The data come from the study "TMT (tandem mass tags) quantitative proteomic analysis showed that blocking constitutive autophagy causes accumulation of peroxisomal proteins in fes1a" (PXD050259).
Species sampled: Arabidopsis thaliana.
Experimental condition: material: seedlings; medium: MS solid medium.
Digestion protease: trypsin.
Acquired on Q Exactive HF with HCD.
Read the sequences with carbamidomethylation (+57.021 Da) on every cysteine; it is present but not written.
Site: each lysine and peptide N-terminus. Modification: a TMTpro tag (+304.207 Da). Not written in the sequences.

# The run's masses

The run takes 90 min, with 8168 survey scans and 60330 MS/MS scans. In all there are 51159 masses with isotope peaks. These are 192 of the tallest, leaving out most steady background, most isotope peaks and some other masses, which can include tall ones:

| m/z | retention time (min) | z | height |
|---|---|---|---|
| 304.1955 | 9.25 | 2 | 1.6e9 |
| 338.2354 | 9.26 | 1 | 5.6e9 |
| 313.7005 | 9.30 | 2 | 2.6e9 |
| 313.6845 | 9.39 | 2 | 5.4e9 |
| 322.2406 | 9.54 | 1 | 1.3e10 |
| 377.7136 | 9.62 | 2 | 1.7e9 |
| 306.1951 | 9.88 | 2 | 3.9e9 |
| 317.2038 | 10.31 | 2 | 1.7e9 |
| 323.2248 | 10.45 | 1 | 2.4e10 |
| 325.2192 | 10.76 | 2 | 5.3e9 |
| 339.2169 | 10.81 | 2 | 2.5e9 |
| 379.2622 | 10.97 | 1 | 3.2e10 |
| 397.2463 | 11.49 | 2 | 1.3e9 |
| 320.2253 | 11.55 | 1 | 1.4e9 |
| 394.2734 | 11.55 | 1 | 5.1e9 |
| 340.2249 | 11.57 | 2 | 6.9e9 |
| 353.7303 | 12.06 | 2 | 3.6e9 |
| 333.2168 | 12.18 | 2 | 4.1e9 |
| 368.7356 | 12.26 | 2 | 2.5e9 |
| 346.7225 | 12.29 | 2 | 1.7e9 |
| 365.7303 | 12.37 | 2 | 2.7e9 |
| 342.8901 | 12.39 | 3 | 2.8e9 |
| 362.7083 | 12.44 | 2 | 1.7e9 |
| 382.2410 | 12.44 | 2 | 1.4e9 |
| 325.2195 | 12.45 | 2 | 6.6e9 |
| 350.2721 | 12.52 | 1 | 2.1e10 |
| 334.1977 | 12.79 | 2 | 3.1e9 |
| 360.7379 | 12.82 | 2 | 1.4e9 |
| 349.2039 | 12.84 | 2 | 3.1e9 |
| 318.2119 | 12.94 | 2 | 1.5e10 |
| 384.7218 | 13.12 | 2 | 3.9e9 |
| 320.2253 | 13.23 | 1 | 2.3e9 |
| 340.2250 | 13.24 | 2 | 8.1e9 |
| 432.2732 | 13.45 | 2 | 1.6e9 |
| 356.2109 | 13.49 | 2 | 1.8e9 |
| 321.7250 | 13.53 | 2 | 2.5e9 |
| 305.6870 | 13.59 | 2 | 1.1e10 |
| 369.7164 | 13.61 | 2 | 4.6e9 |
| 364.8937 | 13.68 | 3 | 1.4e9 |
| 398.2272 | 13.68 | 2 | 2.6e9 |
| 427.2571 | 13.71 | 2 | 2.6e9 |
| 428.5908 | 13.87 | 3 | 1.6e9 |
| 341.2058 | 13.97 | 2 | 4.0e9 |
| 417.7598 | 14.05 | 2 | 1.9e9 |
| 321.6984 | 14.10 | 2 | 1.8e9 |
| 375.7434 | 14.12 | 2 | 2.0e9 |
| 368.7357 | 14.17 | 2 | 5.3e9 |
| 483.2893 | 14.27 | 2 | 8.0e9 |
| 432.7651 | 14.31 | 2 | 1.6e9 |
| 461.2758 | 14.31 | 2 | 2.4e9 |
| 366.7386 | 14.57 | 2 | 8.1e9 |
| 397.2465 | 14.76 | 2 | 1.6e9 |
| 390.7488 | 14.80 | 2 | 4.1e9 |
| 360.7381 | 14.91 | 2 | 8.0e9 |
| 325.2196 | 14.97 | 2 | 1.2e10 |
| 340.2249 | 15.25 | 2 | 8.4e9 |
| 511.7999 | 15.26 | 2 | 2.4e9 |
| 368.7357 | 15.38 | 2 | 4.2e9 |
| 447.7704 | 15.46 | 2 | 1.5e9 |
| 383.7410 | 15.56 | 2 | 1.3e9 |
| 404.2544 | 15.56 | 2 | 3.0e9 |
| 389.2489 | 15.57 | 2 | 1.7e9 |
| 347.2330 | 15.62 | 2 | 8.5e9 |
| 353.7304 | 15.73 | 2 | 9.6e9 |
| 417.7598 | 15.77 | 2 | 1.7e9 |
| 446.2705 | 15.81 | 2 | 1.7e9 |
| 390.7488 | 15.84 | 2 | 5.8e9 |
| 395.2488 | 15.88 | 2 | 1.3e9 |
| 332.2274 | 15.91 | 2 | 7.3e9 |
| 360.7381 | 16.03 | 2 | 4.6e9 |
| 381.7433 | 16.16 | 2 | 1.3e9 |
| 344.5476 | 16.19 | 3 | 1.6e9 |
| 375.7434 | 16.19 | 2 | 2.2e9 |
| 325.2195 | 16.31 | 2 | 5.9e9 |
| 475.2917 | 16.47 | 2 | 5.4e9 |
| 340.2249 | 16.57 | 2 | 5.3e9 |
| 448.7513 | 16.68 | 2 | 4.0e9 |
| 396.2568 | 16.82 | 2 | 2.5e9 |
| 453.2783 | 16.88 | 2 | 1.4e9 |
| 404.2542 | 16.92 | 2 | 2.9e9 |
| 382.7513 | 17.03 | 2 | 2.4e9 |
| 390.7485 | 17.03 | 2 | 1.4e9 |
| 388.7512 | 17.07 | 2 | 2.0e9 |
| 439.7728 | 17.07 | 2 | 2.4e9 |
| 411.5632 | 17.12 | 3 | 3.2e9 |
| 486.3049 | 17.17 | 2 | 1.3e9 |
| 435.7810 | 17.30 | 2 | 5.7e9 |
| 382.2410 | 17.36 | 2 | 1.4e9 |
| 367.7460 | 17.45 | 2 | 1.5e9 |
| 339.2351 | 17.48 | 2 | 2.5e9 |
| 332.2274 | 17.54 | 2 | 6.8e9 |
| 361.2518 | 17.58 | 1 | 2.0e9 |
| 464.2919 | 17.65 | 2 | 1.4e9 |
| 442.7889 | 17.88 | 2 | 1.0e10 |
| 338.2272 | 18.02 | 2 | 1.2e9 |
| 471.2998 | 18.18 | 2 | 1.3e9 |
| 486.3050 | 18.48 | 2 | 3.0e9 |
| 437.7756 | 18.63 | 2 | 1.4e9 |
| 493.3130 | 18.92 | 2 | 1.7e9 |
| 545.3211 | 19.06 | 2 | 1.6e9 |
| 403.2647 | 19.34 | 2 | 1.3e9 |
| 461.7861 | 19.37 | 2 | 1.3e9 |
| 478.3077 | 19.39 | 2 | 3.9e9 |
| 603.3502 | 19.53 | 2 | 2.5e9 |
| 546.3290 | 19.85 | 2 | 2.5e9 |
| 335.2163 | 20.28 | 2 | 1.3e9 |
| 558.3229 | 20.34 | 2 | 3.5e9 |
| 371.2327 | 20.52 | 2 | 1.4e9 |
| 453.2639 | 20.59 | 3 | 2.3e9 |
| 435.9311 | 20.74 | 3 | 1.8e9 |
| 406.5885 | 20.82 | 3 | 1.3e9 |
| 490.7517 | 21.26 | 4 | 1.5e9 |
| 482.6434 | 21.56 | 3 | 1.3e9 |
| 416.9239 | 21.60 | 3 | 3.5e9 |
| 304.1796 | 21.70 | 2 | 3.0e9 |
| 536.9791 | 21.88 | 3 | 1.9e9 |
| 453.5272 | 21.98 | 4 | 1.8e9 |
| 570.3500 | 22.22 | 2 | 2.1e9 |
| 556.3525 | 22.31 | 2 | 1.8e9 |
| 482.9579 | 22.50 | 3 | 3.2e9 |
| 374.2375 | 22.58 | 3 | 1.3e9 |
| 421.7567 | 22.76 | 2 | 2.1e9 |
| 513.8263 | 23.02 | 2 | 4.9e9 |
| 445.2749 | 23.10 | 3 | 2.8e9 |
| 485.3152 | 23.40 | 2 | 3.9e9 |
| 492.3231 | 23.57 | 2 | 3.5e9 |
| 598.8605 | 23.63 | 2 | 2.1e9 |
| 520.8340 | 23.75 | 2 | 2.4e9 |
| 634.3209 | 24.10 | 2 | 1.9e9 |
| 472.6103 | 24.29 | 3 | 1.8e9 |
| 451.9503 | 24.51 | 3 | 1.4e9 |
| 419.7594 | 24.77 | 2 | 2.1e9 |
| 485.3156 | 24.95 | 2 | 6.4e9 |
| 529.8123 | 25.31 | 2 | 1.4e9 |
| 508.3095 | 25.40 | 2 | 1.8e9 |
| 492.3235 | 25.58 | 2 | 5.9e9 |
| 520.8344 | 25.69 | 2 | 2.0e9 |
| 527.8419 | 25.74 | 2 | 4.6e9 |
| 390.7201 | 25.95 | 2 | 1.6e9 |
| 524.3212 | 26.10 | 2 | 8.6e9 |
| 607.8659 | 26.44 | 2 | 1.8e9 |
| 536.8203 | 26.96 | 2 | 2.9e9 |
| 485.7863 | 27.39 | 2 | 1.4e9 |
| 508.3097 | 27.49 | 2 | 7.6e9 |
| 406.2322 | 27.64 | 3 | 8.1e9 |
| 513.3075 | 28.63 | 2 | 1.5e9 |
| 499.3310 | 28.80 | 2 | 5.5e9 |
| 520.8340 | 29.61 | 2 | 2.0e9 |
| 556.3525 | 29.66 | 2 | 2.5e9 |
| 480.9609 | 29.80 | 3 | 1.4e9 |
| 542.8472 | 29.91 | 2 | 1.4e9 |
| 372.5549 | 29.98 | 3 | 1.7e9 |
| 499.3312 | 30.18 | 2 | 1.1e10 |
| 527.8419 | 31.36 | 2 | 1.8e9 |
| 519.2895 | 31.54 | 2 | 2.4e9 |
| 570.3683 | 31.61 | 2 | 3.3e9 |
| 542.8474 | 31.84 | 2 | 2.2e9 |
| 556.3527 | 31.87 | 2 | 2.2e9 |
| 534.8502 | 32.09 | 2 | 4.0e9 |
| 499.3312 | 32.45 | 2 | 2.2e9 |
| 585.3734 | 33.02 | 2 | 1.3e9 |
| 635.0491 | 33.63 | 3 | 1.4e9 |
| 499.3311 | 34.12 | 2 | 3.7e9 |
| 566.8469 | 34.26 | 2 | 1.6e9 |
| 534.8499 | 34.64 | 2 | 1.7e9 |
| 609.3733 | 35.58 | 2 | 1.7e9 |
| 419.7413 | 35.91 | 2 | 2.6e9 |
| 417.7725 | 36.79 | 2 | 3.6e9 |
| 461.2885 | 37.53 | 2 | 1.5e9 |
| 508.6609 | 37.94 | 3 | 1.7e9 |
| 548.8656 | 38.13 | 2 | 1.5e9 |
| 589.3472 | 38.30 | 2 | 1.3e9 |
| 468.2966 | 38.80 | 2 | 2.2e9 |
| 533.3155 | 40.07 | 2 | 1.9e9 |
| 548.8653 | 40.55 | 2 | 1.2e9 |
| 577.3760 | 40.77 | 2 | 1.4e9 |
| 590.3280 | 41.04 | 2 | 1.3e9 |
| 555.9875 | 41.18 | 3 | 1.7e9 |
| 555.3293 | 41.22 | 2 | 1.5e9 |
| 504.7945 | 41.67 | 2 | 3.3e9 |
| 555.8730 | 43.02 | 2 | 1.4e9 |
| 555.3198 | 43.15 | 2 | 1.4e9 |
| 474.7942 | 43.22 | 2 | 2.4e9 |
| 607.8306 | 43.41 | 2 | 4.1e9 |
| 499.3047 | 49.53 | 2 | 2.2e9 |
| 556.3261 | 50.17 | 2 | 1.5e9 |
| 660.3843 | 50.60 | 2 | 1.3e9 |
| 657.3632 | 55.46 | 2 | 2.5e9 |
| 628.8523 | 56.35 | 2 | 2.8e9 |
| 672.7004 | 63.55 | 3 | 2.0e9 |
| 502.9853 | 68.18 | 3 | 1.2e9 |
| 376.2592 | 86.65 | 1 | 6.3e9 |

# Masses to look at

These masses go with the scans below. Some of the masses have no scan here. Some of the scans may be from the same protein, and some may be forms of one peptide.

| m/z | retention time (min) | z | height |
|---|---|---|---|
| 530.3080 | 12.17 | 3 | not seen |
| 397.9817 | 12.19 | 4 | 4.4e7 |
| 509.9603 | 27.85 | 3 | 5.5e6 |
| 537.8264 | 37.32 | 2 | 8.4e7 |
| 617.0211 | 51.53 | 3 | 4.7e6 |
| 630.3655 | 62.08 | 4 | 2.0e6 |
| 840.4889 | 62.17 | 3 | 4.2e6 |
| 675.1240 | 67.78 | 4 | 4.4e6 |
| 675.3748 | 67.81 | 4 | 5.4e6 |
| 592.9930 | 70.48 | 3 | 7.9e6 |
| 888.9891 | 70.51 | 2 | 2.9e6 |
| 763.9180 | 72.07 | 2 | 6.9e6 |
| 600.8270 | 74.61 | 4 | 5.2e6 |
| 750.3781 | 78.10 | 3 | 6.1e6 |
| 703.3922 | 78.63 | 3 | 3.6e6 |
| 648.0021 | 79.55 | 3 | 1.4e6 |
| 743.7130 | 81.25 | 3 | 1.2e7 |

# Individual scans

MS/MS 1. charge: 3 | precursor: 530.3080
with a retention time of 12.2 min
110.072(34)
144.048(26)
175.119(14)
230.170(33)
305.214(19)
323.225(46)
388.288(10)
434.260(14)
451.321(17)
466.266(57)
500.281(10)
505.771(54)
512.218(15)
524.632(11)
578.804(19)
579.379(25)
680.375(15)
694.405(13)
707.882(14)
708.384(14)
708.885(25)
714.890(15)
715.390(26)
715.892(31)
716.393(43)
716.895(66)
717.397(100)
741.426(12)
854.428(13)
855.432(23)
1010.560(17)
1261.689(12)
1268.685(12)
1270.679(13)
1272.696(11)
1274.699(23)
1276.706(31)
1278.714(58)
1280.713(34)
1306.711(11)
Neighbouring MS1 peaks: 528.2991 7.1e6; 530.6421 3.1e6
Assigned peaks: 451.321: y1, 579.379: y2, 694.405: y3, 500.281: y6^2, 434.260: b1, 505.771: b6^2, 741.426: b4-NH3, 524.632: prec-NH3^3, 110.072: imm(H), 305.214: cleaved tag
Ranking:
* ERPAHDQK 0.99
Source protein: COP9 signalosome complex subunit 3 (AT9943_LOCUS19111, A0A7G2FEI6)

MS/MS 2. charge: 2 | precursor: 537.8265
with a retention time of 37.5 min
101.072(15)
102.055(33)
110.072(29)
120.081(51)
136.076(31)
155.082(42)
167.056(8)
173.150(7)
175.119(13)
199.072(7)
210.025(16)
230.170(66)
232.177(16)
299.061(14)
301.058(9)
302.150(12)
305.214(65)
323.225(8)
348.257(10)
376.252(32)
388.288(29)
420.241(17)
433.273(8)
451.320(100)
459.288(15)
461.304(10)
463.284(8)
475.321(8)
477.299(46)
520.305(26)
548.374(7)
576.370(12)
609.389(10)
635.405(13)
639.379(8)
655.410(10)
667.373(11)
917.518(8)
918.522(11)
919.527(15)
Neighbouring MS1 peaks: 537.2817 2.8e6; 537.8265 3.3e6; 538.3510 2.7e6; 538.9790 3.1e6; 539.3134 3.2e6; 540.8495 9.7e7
Assigned peaks: -
Ranking: unidentified

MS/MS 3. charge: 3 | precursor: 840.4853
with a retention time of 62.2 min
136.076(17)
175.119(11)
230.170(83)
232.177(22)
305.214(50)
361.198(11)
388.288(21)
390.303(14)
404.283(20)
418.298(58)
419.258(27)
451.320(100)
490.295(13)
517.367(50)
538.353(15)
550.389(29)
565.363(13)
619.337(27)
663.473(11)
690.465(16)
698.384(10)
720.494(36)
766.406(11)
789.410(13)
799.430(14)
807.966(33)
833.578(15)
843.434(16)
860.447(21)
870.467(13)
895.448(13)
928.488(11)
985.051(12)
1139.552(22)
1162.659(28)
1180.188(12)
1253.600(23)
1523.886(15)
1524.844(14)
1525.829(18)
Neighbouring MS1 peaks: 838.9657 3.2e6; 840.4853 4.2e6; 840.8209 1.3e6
Assigned peaks: 451.320: y1, 550.389: y2, 663.473: y3, 720.494: y4, 833.578: y5, 690.465: y7^2, 419.258: b1, 490.295: b2, 619.337: b3, 766.406: b4, 895.448: b5, 843.434: b9^2, 928.488: b11^2, 305.214: cleaved tag
Ranking:
* NAEFEEDKNLGLVK via the M+1 peak 0.99
Source protein: COP9 signalosome complex subunit 3 (AT9943_LOCUS19111, A0A7G2FEI6)

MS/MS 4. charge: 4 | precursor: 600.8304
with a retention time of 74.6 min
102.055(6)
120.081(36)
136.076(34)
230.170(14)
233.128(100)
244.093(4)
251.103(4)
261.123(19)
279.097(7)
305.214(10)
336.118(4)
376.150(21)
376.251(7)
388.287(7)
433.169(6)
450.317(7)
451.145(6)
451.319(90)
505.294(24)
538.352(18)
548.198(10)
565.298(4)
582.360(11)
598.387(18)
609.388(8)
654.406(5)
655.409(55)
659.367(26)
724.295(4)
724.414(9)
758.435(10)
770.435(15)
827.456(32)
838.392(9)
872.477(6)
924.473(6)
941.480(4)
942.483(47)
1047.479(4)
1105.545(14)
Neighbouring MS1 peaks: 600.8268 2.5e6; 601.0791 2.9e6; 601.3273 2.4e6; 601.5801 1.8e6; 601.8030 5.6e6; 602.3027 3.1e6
Assigned peaks: 451.319: y1, 538.352: y2, 609.388: y3, 724.414: y4, 376.251: b1, 505.294: b2, 659.367: b4, 758.435: b5, 872.477: b6, 102.055: imm(E), 120.081: imm(F), 305.214: cleaved tag
Ranking:
* AEPGVNFSTLDQLDASK 0.99
Source protein: COP9 signalosome complex subunit 3 (AT9943_LOCUS19111, A0A7G2FEI6)

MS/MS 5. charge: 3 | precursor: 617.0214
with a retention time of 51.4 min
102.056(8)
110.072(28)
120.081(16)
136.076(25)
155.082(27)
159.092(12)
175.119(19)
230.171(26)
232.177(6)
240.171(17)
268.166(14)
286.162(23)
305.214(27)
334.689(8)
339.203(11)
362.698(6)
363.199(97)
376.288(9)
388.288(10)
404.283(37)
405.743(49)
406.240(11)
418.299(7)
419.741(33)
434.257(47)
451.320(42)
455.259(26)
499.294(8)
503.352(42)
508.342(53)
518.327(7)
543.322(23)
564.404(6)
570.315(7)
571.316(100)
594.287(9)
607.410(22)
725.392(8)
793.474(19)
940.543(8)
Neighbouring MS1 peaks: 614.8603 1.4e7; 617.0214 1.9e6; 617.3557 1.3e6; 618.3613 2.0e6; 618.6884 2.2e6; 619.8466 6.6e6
Assigned peaks: 451.320: y1, 508.342: y2, 607.410: y3, 793.474: y5, 940.543: y6, 434.257: b1, 571.316: b2, 286.162: b2^2, 334.689: b3^2, 725.392: b4, 363.199: b4^2, 419.741: b5^2, 455.259: b6^2, 543.322: a2, 155.082: int PG, 268.166: int PGI, 339.203: int PGIA, 102.056: imm(E), 110.072: imm(H), 120.081: imm(F), 305.214: cleaved tag
Ranking:
* EHPGIAFGEVGK 0.99
Source protein: FACT complex subunit SSRP1 (SSRP1, Q05153)

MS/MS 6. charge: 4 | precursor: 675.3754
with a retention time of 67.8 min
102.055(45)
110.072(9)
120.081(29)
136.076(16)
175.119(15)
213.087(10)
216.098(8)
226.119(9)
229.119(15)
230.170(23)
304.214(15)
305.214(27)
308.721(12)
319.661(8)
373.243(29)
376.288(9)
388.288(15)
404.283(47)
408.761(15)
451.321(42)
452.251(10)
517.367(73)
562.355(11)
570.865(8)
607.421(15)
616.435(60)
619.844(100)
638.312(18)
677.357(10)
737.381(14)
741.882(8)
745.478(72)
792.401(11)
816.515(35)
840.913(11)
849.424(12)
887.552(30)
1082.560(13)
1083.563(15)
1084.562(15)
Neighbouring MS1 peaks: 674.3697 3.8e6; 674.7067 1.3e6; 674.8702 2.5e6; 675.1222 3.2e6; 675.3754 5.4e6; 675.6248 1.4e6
Assigned peaks: 175.119: y1, 607.421: y2, 304.214: y2^2, 619.844: y7^2, 677.357: y8^2, 741.882: y9^2, 792.401: y10^2, 849.424: y11^2, 404.283: b1, 517.367: b2, 616.435: b3, 745.478: b4, 816.515: b5, 887.552: b6, 840.913: y11-NH3^2, 376.288: a1, 213.087: int DP, 216.098: int NT, 226.119: int PQ, 229.119: int VE, 102.055: imm(E), 136.076: imm(Y), 305.214: cleaved tag
Ranking:
* VIVEAALNTEDPQYQDKR via the M+1 peak 0.99
Source protein: COP9 signalosome complex subunit 3 (AT9943_LOCUS19111, A0A7G2FEI6)

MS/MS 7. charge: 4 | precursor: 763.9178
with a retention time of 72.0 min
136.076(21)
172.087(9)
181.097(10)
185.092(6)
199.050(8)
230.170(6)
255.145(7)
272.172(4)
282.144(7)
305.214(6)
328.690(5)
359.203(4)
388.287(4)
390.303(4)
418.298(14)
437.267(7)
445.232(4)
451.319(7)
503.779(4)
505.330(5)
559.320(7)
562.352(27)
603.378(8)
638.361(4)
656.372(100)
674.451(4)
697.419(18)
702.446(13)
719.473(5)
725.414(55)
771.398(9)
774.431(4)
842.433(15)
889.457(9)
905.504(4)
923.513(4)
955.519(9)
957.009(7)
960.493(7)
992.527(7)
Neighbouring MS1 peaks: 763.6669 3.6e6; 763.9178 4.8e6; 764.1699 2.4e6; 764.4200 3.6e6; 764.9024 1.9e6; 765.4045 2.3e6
Assigned peaks: 272.172: y2, 359.203: y3, 559.320: y5, 656.372: y6, 328.690: y6^2, 771.398: y7, 842.433: y8, 955.519: y9, 418.298: b1, 505.330: b2, 562.352: b3, 725.414: b4, 923.513: b6, 957.009: b12^2, 992.527: b13^2, 255.145: y2-NH3, 638.361: y6-H2O, 905.504: b6-H2O, 390.303: a1, 697.419: a4, 185.092: int PS, 774.431: int PKED, 889.457: int PKEDD, 960.493: int PKEDDA, 136.076: imm(Y), 305.214: cleaved tag
Ranking:
* LSGYPTTPKEDDALLADPSLSPR via the M+1 peak 0.99
Source protein: COP9 signalosome complex subunit 3 (AT9943_LOCUS19111, A0A7G2FEI6)

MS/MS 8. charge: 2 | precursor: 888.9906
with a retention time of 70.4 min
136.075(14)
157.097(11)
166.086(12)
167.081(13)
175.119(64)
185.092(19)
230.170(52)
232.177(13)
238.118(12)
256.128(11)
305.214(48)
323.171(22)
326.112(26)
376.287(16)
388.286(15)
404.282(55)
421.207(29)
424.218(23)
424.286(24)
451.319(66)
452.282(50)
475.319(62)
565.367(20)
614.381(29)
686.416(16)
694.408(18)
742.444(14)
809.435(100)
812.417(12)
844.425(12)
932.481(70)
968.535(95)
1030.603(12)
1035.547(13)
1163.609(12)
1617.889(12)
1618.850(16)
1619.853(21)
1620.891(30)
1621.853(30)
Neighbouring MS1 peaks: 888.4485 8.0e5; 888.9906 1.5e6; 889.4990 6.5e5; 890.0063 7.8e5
Assigned peaks: 451.319: y1, 614.381: y2, 742.444: y3, 968.535: y5, 452.282: b1, 565.367: b2, 694.408: b3, 809.435: b4, 424.286: a1, 136.075: imm(Y), 305.214: cleaved tag
Ranking:
* FLEDPEQYK 0.99
Source protein: COP9 signalosome complex subunit 3 (AT9943_LOCUS19111, A0A7G2FEI6)

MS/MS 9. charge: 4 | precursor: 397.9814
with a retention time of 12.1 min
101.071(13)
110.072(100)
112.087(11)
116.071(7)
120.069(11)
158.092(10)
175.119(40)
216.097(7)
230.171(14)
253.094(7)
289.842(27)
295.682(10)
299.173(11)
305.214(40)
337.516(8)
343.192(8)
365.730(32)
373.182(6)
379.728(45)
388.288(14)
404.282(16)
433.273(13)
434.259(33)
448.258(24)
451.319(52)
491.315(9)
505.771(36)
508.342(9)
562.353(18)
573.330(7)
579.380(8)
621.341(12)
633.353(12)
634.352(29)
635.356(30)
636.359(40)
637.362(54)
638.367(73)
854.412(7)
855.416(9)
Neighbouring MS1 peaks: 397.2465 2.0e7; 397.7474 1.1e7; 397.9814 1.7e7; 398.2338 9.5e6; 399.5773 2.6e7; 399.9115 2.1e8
The same neutral mass as scan 1, in a different charge state and at about the same time. Recurring here: scan 1's b1, b6^2, y1 and y2.
Assigned peaks: 451.319: y1, 579.380: y2, 434.259: b1, 295.682: b2^2, 379.728: b4^2, 448.258: b5^2, 299.173: b5^3, 505.771: b6^2, 337.516: b6^3, 573.330: b2-NH3, 101.071: imm(Q), 110.072: imm(H), 112.087: imm(R-NH3), 305.214: cleaved tag
Ranking:
* ERPAHDQK 0.99
Source protein: COP9 signalosome complex subunit 3 (AT9943_LOCUS19111, A0A7G2FEI6)

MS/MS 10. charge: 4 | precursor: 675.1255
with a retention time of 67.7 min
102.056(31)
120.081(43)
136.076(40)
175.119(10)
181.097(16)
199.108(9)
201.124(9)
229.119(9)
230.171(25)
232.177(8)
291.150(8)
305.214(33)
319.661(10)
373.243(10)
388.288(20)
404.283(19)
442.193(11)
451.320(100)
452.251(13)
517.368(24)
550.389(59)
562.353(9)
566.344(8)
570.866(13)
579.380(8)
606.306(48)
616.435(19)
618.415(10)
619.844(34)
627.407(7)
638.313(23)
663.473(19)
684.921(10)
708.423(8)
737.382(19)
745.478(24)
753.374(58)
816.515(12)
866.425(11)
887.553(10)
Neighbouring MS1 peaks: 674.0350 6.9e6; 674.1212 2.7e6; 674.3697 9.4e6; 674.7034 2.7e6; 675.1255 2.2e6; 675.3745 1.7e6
Assigned peaks: 175.119: y1, 619.844: y7^2, 404.283: b1, 517.368: b2, 616.435: b3, 745.478: b4, 816.515: b5, 887.553: b6, 102.056: imm(E), 136.076: imm(Y), 305.214: cleaved tag
Ranking:
* VIVEAALNTEDPQYQDKR 0.90
Source protein: COP9 signalosome complex subunit 3 (AT9943_LOCUS19111, A0A7G2FEI6)
Further peaks fit a co-eluting peptide: M(+15.99)EGVESFDIDIKEQK (4+), giving 451.320: y1, 579.380: y2, 638.313: b3, 708.423: y3, 737.382: b4, 866.425: b5

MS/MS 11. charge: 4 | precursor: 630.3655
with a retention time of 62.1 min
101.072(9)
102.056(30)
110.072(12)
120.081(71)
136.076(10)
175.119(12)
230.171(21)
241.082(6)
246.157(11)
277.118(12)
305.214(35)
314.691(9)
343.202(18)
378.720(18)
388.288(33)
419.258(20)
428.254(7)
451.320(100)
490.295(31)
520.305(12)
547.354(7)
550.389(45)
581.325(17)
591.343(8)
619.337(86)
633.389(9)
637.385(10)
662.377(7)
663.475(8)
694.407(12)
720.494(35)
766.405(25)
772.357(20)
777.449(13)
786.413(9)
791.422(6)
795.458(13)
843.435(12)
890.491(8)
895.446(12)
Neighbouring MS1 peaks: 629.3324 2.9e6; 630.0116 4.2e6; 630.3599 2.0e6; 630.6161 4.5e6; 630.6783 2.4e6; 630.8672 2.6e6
Assigned peaks: 451.320: y1, 550.389: y2, 663.475: y3, 720.494: y4, 419.258: b1, 490.295: b2, 619.337: b3, 766.405: b4, 895.446: b5, 786.413: b8^2, 843.435: b9^2, 591.343: a3, 277.118: int EF, 547.354: int KN, 662.377: int DKN, 791.422: int EDKN, 102.056: imm(E), 120.081: imm(F), 305.214: cleaved tag
Ranking:
* NAEFEEDKNLGLVK 0.99
Source protein: COP9 signalosome complex subunit 3 (AT9943_LOCUS19111, A0A7G2FEI6)

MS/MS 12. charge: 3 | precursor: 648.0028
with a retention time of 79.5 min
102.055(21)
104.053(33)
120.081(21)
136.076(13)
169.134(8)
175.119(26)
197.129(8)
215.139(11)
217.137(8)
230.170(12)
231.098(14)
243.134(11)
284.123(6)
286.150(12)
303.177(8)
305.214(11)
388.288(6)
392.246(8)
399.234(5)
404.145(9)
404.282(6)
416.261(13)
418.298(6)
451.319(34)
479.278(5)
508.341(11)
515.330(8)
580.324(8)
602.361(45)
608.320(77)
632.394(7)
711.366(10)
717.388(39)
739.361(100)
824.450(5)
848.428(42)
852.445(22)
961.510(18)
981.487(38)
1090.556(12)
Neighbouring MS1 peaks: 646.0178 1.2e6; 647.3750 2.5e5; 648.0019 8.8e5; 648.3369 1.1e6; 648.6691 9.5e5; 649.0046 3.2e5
Assigned peaks: 175.119: y1, 303.177: y2, 416.261: y3, 515.330: y4, 602.361: y5, 717.388: y6, 848.428: y7, 961.510: y8, 1090.556: y9, 392.246: b1, 479.278: b2, 608.320: b3, 739.361: b4, 852.445: b5, 981.487: b6, 286.150: y2-NH3, 399.234: y3-NH3, 580.324: a3, 711.366: a4, 824.450: a5, 215.139: int IE-CO, 243.134: int IE, 102.055: imm(E), 104.053: imm(M), 305.214: cleaved tag
Ranking:
* SSEMIEIMDSVIQR 0.99
Source protein: COP9 signalosome complex subunit 3 (AT9943_LOCUS19111, A0A7G2FEI6)

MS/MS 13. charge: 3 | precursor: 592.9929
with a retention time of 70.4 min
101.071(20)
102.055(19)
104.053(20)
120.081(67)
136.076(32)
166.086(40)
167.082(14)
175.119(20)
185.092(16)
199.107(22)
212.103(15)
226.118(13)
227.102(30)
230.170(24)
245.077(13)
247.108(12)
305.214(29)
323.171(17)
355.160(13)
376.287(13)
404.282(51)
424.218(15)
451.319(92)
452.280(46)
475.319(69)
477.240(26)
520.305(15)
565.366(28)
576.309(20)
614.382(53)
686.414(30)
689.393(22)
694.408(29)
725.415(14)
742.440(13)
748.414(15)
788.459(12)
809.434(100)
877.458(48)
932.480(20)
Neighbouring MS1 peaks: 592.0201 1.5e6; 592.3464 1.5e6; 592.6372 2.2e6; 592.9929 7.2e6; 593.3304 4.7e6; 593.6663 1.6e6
Same neutral mass as scan 8, in a different charge state and at about the same time. Recurring here: scan 8's b1, b2, b3, b4, y1, y2 and y3.
Assigned peaks: 451.319: y1, 614.382: y2, 742.440: y3, 452.280: b1, 565.366: b2, 694.408: b3, 809.434: b4, 725.415: y3-NH3, 199.107: int PE-CO, 227.102: int PE, 245.077: int ED, 355.160: int PEQ, 101.071: imm(Q), 102.055: imm(E), 120.081: imm(F), 136.076: imm(Y), 305.214: cleaved tag
Ranking:
* FLEDPEQYK 0.99
Source protein: COP9 signalosome complex subunit 3 (AT9943_LOCUS19111, A0A7G2FEI6)

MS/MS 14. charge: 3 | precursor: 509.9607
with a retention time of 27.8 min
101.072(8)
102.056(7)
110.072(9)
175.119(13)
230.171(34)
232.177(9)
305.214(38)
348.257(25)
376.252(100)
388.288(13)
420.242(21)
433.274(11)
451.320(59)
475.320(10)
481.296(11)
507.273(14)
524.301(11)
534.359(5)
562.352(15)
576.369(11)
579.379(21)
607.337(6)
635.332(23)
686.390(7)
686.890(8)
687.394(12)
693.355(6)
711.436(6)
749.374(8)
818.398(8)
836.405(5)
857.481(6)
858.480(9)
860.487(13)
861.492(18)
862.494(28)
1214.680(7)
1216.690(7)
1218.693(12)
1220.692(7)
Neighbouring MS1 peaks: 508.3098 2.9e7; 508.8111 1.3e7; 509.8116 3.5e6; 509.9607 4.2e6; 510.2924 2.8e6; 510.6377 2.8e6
Assigned peaks: 451.320: y1, 579.379: y2, 420.242: b1, 507.273: b2, 635.332: b3, 749.374: b4, 836.405: b5, 562.352: y2-NH3, 818.398: b5-H2O, 607.337: a3, 101.072: imm(Q), 305.214: cleaved tag
Ranking:
* DSQNSLQK 0.99
Source protein: Replication factor C subunit 1 (AT9943_LOCUS19747, A0A7G2FCM3)

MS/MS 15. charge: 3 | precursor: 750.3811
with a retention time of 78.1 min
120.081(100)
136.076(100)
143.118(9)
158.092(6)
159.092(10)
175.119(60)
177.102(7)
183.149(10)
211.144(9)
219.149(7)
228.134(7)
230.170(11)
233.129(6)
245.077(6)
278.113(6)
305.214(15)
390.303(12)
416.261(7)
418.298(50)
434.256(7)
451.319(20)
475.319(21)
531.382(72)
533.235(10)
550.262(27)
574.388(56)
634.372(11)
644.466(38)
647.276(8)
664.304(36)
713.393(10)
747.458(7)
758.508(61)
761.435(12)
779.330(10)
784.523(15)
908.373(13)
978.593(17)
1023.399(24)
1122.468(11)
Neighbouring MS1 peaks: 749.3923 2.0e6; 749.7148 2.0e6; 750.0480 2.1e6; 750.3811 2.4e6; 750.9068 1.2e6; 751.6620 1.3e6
Assigned peaks: 175.119: y1, 550.262: y4, 664.304: y5, 779.330: y6, 908.373: y7, 1023.399: y8, 1122.468: y9, 418.298: b1, 531.382: b2, 644.466: b3, 758.508: b4, 978.593: b6, 158.092: y1-NH3, 533.235: y4-NH3, 647.276: y5-NH3, 390.303: a1, 228.134: int LN, 245.077: int DE, 278.113: int NY, 120.081: imm(F), 136.076: imm(Y), 305.214: cleaved tag
Ranking:
* LLLNYGFVDEDNPYDR via the M+2 peak 0.99
Source protein: COP9 signalosome complex subunit 3 (AT9943_LOCUS19111, A0A7G2FEI6)

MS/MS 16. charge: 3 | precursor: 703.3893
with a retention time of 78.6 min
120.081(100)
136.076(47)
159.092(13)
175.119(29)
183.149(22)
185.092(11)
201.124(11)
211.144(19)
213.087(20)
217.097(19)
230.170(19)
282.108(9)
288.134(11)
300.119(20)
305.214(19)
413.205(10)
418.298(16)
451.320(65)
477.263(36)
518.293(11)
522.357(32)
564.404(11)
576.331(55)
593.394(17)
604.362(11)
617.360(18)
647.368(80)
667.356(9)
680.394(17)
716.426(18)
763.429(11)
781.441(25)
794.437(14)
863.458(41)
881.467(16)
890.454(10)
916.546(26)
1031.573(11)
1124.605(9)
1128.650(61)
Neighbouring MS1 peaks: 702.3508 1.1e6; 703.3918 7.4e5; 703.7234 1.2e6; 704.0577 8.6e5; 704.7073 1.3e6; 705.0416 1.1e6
Assigned peaks: 175.119: y1, 518.293: y4, 617.360: y5, 716.426: y6, 916.546: y8, 1031.573: y9, 477.263: b2, 576.331: b3, 647.368: b4, 794.437: b5, 881.467: b6, 863.458: b6-H2O, 185.092: int PD-CO, 201.124: int SL, 213.087: int PD, 282.108: int PDS-H2O, 300.119: int PDS, 413.205: int PDSL, 120.081: imm(F), 305.214: cleaved tag
Ranking:
* GDVAFSVPDSLVVTLER 0.99
Source protein: COP9 signalosome complex subunit 3 (AT9943_LOCUS19111, A0A7G2FEI6)

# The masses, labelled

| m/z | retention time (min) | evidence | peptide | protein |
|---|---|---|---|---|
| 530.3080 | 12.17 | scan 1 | ERPAHDQK | COP9 signalosome complex subunit 3 (A0A7G2FEI6) |
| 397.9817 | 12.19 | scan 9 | ERPAHDQK | COP9 signalosome complex subunit 3 (A0A7G2FEI6) |
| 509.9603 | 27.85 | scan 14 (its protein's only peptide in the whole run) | DSQNSLQK | Replication factor C subunit 1 (A0A7G2FCM3) (rests on one peptide) |
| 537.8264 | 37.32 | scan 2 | unknown | - |
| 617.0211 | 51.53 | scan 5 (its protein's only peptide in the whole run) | EHPGIAFGEVGK | SSRP1 (rests on one peptide) |
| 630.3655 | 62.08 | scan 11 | NAEFEEDKNLGLVK | COP9 signalosome complex subunit 3 (A0A7G2FEI6) |
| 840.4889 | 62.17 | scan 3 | NAEFEEDKNLGLVK via the M+1 peak | COP9 signalosome complex subunit 3 (A0A7G2FEI6) |
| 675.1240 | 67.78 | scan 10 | VIVEAALNTEDPQYQDKR | COP9 signalosome complex subunit 3 (A0A7G2FEI6) |
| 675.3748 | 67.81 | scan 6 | VIVEAALNTEDPQYQDKR via the M+1 peak | COP9 signalosome complex subunit 3 (A0A7G2FEI6) |
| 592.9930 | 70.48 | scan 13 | FLEDPEQYK | COP9 signalosome complex subunit 3 (A0A7G2FEI6) |
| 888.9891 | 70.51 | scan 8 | FLEDPEQYK | COP9 signalosome complex subunit 3 (A0A7G2FEI6) |
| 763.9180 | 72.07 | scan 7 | LSGYPTTPKEDDALLADPSLSPR via the M+1 peak | COP9 signalosome complex subunit 3 (A0A7G2FEI6) |
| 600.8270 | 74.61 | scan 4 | AEPGVNFSTLDQLDASK | COP9 signalosome complex subunit 3 (A0A7G2FEI6) |
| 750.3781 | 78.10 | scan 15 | LLLNYGFVDEDNPYDR via the M+2 peak | COP9 signalosome complex subunit 3 (A0A7G2FEI6) |
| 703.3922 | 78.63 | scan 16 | GDVAFSVPDSLVVTLER | COP9 signalosome complex subunit 3 (A0A7G2FEI6) |
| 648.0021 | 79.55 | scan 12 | SSEMIEIMDSVIQR | COP9 signalosome complex subunit 3 (A0A7G2FEI6) |
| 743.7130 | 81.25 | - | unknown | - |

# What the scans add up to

- Scans 1, 3, 4, 6, 7, 8, 9, 10, 11, 12, 13, 15 and 16: 9 peptides of COP9 signalosome complex subunit 3 (AT9943_LOCUS19111, A0A7G2FEI6). These scans cover residues 41-57, 283-296, 360-382, 508-515, 531-547, 744-777 and 853-875 of its 921 residues.